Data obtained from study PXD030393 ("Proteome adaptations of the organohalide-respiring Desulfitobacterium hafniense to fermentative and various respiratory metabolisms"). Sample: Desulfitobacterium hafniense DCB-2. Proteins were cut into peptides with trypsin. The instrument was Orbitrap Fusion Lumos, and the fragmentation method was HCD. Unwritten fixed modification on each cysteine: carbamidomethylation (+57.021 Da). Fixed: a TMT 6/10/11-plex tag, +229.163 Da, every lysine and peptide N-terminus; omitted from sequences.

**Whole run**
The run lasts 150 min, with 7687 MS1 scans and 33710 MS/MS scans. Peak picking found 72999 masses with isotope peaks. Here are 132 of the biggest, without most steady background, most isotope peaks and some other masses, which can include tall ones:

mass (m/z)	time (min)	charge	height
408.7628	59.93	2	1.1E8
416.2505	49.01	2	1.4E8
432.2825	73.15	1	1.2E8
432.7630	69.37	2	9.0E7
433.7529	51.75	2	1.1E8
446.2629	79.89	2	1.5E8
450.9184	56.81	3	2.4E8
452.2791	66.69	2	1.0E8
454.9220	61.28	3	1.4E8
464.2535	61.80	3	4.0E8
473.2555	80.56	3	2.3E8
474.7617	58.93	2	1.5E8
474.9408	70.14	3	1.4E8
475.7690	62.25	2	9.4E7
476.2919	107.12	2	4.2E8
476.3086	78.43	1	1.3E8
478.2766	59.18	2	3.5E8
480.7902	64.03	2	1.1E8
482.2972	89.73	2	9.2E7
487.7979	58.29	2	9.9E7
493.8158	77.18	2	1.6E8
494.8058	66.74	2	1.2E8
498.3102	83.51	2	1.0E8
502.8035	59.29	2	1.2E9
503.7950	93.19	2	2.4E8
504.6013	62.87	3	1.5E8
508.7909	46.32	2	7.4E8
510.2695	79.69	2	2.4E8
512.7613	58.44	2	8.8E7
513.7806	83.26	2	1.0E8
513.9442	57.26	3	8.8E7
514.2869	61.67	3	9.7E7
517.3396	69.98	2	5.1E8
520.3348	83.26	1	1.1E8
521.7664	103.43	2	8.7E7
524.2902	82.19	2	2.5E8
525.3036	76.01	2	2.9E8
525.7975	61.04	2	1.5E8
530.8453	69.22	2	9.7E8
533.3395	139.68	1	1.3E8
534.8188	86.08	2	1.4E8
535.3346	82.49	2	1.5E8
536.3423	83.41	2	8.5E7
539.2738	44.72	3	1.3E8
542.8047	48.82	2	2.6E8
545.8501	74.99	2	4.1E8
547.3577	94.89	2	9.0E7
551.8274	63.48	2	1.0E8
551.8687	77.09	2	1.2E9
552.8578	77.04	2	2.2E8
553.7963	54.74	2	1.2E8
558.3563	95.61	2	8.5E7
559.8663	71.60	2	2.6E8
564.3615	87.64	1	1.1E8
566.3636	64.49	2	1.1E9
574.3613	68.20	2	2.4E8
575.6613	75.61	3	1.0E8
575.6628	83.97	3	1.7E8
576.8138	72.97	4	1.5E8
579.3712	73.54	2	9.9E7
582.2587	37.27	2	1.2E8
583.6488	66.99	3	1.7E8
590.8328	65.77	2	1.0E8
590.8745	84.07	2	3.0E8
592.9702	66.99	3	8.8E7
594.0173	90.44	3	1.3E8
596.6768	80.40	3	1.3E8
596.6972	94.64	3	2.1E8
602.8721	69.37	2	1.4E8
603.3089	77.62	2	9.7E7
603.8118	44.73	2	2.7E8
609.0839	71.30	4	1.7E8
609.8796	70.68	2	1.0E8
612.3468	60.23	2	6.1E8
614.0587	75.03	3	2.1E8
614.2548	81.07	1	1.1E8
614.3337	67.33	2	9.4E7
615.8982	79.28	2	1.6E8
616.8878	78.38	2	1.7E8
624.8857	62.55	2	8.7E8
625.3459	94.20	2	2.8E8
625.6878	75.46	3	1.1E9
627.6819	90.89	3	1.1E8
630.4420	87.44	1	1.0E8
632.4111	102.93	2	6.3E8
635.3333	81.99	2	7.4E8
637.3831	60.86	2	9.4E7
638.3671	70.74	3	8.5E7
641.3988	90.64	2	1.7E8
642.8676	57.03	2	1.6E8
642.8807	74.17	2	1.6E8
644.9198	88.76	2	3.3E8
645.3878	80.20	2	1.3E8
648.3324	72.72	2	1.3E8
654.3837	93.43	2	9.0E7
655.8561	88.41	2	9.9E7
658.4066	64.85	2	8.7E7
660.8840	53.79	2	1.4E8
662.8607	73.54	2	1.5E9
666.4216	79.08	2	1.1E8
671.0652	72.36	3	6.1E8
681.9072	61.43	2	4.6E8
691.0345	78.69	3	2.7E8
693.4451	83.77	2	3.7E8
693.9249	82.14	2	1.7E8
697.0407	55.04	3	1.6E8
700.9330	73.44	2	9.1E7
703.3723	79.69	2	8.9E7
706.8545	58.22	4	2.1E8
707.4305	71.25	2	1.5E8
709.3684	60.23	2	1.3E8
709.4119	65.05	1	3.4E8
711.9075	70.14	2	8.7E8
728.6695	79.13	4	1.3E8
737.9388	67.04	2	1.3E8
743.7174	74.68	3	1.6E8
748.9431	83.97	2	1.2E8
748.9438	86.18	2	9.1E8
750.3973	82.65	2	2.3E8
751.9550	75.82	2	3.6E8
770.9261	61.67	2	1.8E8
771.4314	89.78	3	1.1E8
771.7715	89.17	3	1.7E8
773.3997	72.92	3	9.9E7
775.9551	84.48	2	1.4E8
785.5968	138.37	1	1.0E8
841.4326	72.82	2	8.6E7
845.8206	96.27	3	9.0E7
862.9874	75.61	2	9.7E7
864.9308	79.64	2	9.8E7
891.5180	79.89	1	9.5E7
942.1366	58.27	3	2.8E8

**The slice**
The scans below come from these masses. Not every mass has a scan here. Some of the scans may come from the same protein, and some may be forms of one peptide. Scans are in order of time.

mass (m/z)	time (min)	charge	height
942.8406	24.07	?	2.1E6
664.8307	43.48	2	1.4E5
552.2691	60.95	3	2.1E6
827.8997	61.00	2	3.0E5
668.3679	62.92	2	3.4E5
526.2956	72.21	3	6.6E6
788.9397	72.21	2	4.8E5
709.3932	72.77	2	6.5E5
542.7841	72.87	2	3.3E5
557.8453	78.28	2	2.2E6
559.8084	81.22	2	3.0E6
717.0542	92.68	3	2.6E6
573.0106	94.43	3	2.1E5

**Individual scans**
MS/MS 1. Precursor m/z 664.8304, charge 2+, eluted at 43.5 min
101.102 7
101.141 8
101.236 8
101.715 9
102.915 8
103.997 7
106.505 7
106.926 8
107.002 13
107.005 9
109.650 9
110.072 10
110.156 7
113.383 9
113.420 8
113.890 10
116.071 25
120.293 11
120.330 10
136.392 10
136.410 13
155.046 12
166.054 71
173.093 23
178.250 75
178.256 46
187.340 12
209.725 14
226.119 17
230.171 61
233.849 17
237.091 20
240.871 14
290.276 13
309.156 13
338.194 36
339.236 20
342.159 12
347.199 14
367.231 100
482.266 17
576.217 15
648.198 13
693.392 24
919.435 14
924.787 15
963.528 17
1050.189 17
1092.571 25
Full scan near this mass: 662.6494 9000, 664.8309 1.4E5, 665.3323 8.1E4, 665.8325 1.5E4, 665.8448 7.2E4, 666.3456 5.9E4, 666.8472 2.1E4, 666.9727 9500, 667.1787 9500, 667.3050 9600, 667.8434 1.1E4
Plausible peptides:
1. HPQTVGNEAM[Oxidation]	99%
From: Diadenylate cyclase (dacA, B8FX09)
Matched peaks: 110.072 is H immonium, 166.054 is y(1), 173.093 is y(2)-CH4SO, 230.171 is whole tag, 237.091 is y(2), 339.236 is a(1), 367.231 is b(1), 482.266 is b(7)²⁺, 693.392 is b(4), 963.528 is b(7), 1092.571 is b(8)

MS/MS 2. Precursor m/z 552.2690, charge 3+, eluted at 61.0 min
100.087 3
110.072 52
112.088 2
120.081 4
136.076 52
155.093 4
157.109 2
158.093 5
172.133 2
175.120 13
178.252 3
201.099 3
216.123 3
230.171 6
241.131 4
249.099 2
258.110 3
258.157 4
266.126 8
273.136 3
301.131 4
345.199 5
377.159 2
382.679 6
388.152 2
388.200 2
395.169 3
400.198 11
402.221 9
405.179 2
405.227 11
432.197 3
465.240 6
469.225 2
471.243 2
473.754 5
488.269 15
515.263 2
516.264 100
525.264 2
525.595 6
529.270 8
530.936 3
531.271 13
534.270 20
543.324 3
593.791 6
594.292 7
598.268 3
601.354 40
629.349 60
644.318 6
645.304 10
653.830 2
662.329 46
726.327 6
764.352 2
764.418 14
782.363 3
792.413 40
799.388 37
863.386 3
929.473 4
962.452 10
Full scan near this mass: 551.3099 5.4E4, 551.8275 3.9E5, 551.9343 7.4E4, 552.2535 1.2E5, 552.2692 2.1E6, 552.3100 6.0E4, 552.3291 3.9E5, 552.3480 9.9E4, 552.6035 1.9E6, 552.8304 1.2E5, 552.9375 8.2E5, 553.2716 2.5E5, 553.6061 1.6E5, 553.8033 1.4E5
Plausible peptides:
1. DGNIYHQEFM[Oxidation]R	99%
From: DNA gyrase subunit B (gyrB, B8FXX0)
Matched peaks: 110.072 is H immonium, 112.088 is R-NH3 immonium, 120.081 is F immonium, 136.076 is Y immonium, 157.109 is y(1)-H2O, 158.093 is y(1)-NH3, 175.120 is y(1), 230.171 is whole tag, 258.110 is QE internal, 258.157 is y(2)-CH4SO, 266.126 is HQ internal, 273.136 is YH-CO internal, 301.131 is YH internal, 345.199 is b(1), 377.159 is HQE-H2O internal, 395.169 is HQE internal, 400.198 is y(6)-CH4SO²⁺, 402.221 is b(2), 405.179 is QEF internal, 405.227 is y(3)-CH4SO, 432.197 is y(6)²⁺, 465.240 is b(6)²⁺, 469.225 is y(3), 488.269 is a(3), 516.264 is b(3), 529.270 is b(7)²⁺, 530.936 is precursor-CH4SO³⁺, 534.270 is y(4)-CH4SO, 593.791 is b(8)²⁺, 594.292 is b(8)²⁺ iso1, 598.268 is y(4), 601.354 is a(4), 629.349 is b(4), 662.329 is y(5)-CH4SO, 726.327 is y(5), 764.418 is a(5), 792.413 is b(5), 799.388 is y(6)-CH4SO, 863.386 is y(6), 929.473 is b(6), 962.452 is y(7)-CH4SO

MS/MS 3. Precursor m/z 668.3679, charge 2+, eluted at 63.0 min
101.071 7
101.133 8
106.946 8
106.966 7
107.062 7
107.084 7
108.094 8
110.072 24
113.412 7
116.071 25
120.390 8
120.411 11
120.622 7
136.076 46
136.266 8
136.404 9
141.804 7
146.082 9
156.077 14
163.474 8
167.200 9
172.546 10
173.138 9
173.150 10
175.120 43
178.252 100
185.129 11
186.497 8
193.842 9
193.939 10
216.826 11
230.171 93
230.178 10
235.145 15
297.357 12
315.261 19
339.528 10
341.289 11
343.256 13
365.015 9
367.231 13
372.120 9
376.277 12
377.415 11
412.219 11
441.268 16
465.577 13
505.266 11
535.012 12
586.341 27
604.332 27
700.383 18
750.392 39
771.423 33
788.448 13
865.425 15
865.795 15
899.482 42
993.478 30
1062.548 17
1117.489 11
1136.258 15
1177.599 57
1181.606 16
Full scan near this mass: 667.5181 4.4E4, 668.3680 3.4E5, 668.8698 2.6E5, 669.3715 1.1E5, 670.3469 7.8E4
Plausible peptides:
1. IQDNAQYVR	99%
From: DNA gyrase subunit B (gyrB, B8FXX0)
Matched peaks: 101.071 is Q immonium, 136.076 is Y immonium, 175.120 is y(1), 230.171 is whole tag, 315.261 is a(1), 343.256 is b(1), 586.341 is b(3), 700.383 is b(4), 750.392 is y(6), 771.423 is b(5), 865.425 is y(7), 899.482 is b(6), 993.478 is y(8), 1062.548 is b(7)

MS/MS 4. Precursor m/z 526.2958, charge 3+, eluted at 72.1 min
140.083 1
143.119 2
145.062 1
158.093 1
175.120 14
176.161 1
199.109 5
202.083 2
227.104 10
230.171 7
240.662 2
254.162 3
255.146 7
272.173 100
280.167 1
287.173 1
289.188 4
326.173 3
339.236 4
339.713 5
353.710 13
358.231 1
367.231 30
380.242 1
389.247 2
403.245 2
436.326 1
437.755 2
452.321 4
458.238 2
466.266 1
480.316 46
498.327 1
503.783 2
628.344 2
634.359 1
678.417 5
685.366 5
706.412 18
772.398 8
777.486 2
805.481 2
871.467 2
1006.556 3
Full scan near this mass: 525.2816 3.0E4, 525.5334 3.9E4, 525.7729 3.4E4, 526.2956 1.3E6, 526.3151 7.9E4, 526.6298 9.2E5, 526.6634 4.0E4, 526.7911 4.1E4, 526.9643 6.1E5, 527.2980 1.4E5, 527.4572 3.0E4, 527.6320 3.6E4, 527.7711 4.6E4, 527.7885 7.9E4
Plausible peptides:
1. HLPEVSGGLADPR	99%
From: Polyamine aminopropyltransferase (speE, B8FZR1)
Matched peaks: 145.062 is SG internal, 158.093 is y(1)-NH3, 175.120 is y(1), 199.109 is PE-CO internal, 202.083 is SGG internal, 227.104 is PE internal, 230.171 is whole tag, 240.662 is b(2)²⁺, 254.162 is y(2)-H2O, 255.146 is y(2)-NH3, 272.173 is y(2), 289.188 is b(3)²⁺, 326.173 is PEV internal, 339.236 is a(1), 353.710 is b(4)²⁺, 367.231 is b(1), 403.245 is b(5)²⁺, 437.755 is b(6)-H2O²⁺, 452.321 is a(2), 458.238 is y(4), 466.266 is b(7)-H2O²⁺, 480.316 is b(2), 503.783 is b(8)²⁺, 628.344 is y(6), 678.417 is a(4), 685.366 is y(7), 706.412 is b(4), 772.398 is y(8), 777.486 is a(5), 805.481 is b(5), 871.467 is y(9), 1006.556 is b(8)

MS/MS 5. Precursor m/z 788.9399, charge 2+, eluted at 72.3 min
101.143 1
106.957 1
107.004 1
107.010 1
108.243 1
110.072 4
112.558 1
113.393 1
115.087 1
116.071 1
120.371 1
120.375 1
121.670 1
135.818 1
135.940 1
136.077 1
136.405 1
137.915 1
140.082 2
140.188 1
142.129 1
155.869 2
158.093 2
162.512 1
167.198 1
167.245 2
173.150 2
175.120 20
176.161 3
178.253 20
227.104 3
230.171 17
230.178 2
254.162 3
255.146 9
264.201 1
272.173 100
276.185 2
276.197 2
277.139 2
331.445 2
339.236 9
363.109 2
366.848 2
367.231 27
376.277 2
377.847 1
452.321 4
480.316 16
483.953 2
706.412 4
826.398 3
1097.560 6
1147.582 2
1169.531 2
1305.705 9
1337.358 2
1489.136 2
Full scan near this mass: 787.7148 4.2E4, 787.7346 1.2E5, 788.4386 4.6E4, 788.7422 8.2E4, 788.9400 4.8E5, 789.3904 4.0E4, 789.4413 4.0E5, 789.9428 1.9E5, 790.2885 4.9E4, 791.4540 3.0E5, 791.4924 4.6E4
Same neutral mass as scan 4, in a different charge state and at about the same time. The peaks in common include that scan's b(1), b(2), b(4), y(1) and y(2).
Plausible peptides:
1. HLPEVSGGLADPR	90%
From: Polyamine aminopropyltransferase (speE, B8FZR1)
Matched peaks: 110.072 is H immonium, 158.093 is y(1)-NH3, 175.120 is y(1), 227.104 is PE internal, 230.171 is whole tag, 254.162 is y(2)-H2O, 255.146 is y(2)-NH3, 272.173 is y(2), 339.236 is a(1), 367.231 is b(1), 452.321 is a(2), 480.316 is b(2), 706.412 is b(4), 1097.560 is y(11), 1305.705 is b(11)

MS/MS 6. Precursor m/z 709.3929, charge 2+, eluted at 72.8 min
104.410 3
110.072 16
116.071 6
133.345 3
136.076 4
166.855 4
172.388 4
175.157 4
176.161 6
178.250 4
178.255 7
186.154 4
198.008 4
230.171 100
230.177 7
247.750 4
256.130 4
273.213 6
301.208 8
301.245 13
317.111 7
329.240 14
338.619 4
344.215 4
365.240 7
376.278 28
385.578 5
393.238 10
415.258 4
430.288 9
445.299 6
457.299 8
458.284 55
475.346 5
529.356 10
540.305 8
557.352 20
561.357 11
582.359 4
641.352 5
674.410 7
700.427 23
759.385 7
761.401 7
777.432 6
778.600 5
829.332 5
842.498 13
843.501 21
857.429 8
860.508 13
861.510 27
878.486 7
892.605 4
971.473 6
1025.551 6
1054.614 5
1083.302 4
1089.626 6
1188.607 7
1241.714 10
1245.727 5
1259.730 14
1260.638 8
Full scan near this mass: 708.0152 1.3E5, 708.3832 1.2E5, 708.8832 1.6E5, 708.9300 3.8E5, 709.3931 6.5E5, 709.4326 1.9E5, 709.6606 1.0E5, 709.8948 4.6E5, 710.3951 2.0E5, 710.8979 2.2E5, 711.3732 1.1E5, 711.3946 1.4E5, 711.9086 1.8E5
Plausible peptides:
1. YFTTDNAK	99%
From: Secretion protein HlyD family protein (Dhaf_2016, B8FRD8)
Matched peaks: 136.076 is Y immonium, 230.171 is whole tag, 365.240 is a(1), 376.278 is y(1), 393.238 is b(1), 430.288 is y(2)-NH3, 540.305 is b(2), 561.357 is y(3), 641.352 is b(3), 777.432 is y(5), 857.429 is b(5), 878.486 is y(6), 971.473 is b(6), 1025.551 is y(7)

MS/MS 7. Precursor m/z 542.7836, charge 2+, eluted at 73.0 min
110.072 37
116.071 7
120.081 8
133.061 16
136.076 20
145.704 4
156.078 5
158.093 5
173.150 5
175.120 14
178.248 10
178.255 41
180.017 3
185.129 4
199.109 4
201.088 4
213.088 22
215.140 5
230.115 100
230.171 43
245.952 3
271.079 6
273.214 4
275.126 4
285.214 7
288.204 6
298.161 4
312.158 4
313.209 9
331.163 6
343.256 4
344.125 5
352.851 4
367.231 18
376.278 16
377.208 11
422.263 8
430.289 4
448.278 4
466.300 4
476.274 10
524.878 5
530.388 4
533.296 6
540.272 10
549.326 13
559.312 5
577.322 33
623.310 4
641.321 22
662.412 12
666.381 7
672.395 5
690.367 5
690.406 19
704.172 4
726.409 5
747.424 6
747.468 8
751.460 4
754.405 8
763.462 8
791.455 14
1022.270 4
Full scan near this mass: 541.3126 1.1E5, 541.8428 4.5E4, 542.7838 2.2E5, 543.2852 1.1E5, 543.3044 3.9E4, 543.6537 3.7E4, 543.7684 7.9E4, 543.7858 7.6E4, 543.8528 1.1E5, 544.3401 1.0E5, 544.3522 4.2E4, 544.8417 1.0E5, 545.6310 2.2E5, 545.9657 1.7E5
Plausible peptides:
1. M[Oxidation]YTITPN	99%
From: Secretion protein HlyD family protein (Dhaf_2016, B8FRD8)
Matched peaks: 133.061 is y(1), 136.076 is Y immonium, 213.088 is y(2)-NH3, 230.115 is y(2), 230.171 is whole tag, 331.163 is y(3), 377.208 is b(1), 476.274 is b(2)-CH4SO, 540.272 is b(2), 577.322 is b(3)-CH4SO, 623.310 is b(3)-H2O, 641.321 is b(3), 690.406 is b(4)-CH4SO, 726.409 is a(4), 754.405 is b(4), 791.455 is b(5)-CH4SO

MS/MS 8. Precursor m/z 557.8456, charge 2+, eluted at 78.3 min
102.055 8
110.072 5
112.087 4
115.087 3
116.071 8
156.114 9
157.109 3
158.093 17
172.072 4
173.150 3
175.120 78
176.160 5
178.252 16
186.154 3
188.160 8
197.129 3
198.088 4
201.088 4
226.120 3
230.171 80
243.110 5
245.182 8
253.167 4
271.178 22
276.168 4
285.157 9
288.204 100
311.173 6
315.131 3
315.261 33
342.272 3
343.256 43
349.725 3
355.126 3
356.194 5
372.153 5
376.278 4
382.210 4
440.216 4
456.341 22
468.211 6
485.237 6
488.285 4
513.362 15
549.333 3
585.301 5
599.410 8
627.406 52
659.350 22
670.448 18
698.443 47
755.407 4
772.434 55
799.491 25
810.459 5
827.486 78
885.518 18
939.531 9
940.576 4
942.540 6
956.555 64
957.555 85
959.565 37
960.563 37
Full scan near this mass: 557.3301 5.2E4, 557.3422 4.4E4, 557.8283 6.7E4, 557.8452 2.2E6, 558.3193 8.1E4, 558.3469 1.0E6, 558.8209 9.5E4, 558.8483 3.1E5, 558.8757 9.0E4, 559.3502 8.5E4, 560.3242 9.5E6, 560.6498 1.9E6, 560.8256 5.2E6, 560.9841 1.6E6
Plausible peptides:
1. ILGNAEIR	99%
From: DNA gyrase subunit B (gyrB, B8FXX0)
Matched peaks: 102.055 is E immonium, 112.087 is R-NH3 immonium, 157.109 is y(1)-H2O, 158.093 is y(1)-NH3, 172.072 is GN internal, 175.120 is y(1), 201.088 is AE internal, 230.171 is whole tag, 243.110 is GNA internal, 271.178 is y(2)-NH3, 285.157 is LGN internal, 288.204 is y(2), 315.131 is NAE internal, 315.261 is a(1), 343.256 is b(1), 356.194 is LGNA internal, 372.153 is GNAE internal, 456.341 is b(2), 488.285 is y(4), 513.362 is b(3), 549.333 is precursor-NH3²⁺, 585.301 is y(5)-NH3, 599.410 is a(4), 627.406 is b(4), 659.350 is y(6), 670.448 is a(5), 698.443 is b(5), 755.407 is y(7)-NH3, 772.434 is y(7), 799.491 is a(6), 810.459 is b(6)-NH3, 827.486 is b(6), 940.576 is b(7)

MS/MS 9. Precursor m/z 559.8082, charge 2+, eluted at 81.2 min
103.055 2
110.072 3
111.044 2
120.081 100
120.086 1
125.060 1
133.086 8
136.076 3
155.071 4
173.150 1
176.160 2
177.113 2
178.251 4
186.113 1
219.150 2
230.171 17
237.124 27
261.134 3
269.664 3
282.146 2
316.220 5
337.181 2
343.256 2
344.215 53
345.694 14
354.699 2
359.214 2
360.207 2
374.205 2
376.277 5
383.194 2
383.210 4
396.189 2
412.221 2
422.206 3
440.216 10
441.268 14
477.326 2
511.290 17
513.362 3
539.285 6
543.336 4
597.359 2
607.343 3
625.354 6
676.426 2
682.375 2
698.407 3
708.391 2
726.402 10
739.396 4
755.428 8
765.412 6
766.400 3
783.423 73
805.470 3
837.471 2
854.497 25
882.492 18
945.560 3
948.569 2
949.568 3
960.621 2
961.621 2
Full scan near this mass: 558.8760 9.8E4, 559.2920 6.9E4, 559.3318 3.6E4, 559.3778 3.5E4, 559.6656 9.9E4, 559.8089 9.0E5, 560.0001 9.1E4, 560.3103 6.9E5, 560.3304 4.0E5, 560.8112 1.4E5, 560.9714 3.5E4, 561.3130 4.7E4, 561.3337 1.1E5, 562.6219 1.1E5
Plausible peptides:
1. NPPSTGVFA	99%
From: Putative cell wall binding repeat 2-containing protein (Dhaf_4483, B8FWI6)
Matched peaks: 120.081 is F immonium, 230.171 is whole tag, 237.124 is y(2), 282.146 is PPS internal, 316.220 is a(1), 344.215 is b(1), 383.194 is PPST internal, 440.216 is PPSTG internal, 441.268 is b(2), 539.285 is PPSTGV internal, 597.359 is a(4), 607.343 is b(4)-H2O, 625.354 is b(4), 698.407 is a(5), 708.391 is b(5)-H2O, 726.402 is b(5), 755.428 is a(6), 765.412 is b(6)-H2O, 766.400 is b(6)-NH3, 783.423 is b(6), 854.497 is a(7), 882.492 is b(7)

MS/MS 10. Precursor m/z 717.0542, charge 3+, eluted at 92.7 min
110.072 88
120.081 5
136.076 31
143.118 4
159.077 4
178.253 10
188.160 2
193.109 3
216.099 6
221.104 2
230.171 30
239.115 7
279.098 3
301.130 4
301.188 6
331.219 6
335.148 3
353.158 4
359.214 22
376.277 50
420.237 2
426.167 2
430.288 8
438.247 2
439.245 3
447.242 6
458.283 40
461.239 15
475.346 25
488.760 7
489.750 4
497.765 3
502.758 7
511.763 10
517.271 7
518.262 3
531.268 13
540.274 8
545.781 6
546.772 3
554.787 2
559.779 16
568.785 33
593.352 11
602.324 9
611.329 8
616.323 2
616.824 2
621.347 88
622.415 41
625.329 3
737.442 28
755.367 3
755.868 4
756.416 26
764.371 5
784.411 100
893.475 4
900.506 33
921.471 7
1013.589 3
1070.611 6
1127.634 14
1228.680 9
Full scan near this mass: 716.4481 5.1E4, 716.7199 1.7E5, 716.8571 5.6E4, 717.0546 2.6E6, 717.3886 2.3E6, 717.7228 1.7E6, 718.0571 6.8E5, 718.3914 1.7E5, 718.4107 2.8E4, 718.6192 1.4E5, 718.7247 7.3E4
Plausible peptides:
1. EVYYHTGGIYDFVK	99%
From: DNA gyrase subunit B (gyrB, B8FXX0)
Matched peaks: 110.072 is H immonium, 120.081 is F immonium, 136.076 is Y immonium, 159.077 is TG internal, 216.099 is TGG internal, 221.104 is HT-H2O internal, 230.171 is whole tag, 239.115 is HT internal, 279.098 is YD internal, 301.130 is YH internal, 331.219 is a(1), 353.158 is HTGG internal, 359.214 is b(1), 376.277 is y(1), 426.167 is YDF internal, 430.288 is a(2), 458.283 is b(2), 461.239 is b(5)²⁺, 475.346 is y(2), 502.758 is b(6)-H2O²⁺, 511.763 is b(6)²⁺, 531.268 is b(7)-H2O²⁺, 540.274 is b(7)²⁺, 559.779 is b(8)-H2O²⁺, 568.785 is b(8)²⁺, 593.352 is a(3), 616.323 is b(9)-H2O²⁺, 616.824 is b(9)-H2O²⁺ iso1, 621.347 is b(3), 622.415 is y(3), 625.329 is b(9)²⁺, 737.442 is y(4), 755.367 is b(11)-H2O²⁺, 755.868 is b(11)-H2O²⁺ iso1, 756.416 is a(4), 764.371 is b(11)²⁺, 784.411 is b(4), 893.475 is a(5), 900.506 is y(5), 921.471 is b(5), 1013.589 is y(6), 1070.611 is y(7), 1127.634 is y(8), 1228.680 is y(9)

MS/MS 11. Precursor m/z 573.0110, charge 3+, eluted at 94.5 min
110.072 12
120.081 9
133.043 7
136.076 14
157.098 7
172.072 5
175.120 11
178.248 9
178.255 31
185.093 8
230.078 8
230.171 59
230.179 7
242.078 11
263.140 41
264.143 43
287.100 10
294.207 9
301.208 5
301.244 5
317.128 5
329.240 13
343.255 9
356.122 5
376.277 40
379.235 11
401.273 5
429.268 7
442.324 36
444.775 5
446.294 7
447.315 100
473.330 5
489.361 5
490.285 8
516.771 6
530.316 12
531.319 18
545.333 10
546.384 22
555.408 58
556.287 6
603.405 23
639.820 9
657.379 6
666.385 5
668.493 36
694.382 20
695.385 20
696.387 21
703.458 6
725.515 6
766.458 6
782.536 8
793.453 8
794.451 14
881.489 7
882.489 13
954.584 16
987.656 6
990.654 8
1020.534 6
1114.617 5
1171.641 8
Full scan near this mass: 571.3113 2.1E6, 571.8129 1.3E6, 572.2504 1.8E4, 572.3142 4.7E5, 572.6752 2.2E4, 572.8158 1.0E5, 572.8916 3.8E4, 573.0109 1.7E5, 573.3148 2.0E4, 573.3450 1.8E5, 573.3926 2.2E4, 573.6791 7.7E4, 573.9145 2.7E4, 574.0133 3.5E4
Plausible peptides:
1. VLIIGGGDCGVAK	99%
From: Polyamine aminopropyltransferase (speE, B8FZR1)
Matched peaks: 133.043 is C(cam) immonium, 172.072 is GGG internal, 230.078 is GGD internal, 230.171 is whole tag, 287.100 is GGGD internal, 301.244 is a(1), 317.128 is CGV internal, 329.240 is b(1), 376.277 is y(1), 442.324 is b(2), 447.315 is y(2), 546.384 is y(3), 555.408 is b(3), 603.405 is y(4), 668.493 is b(4), 725.515 is b(5), 782.536 is b(6), 954.584 is b(8), 1114.617 is b(9), 1171.641 is b(10)

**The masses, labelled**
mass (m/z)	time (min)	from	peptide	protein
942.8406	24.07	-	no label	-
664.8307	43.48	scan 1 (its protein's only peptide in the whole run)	HPQTVGNEAM[Oxidation]	dacA (rests on one peptide)
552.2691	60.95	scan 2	DGNIYHQEFM[Oxidation]R	gyrB
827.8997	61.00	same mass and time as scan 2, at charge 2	DGNIYHQEFM[Oxidation]R	gyrB
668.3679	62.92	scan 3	IQDNAQYVR	gyrB
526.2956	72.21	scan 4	HLPEVSGGLADPR	speE
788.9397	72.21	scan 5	HLPEVSGGLADPR	speE
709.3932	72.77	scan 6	YFTTDNAK	Secretion protein HlyD family protein (B8FRD8)
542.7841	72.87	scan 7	M[Oxidation]YTITPN	Secretion protein HlyD family protein (B8FRD8)
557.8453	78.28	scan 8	ILGNAEIR	gyrB
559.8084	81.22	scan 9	NPPSTGVFA	Putative cell wall binding repeat 2-containing protein (B8FWI6)
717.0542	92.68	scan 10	EVYYHTGGIYDFVK	gyrB
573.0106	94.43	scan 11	VLIIGGGDCGVAK	speE

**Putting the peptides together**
- Scans 2, 3, 8 and 10: 4 peptides of DNA gyrase subunit B (gyrB, B8FXX0). These scans cover residues 147-157, 225-238, 472-479 and 632-640 of its 644 residues.
- Scans 4, 5 and 11: 2 peptides of Polyamine aminopropyltransferase (speE, B8FZR1). These scans cover residues 92-104 and 131-143 of its 289 residues.
- Scans 6 and 7: 2 peptides of Secretion protein HlyD family protein (Dhaf_2016, B8FRD8). These scans cover residues 52-59 and 64-70 of its 517 residues.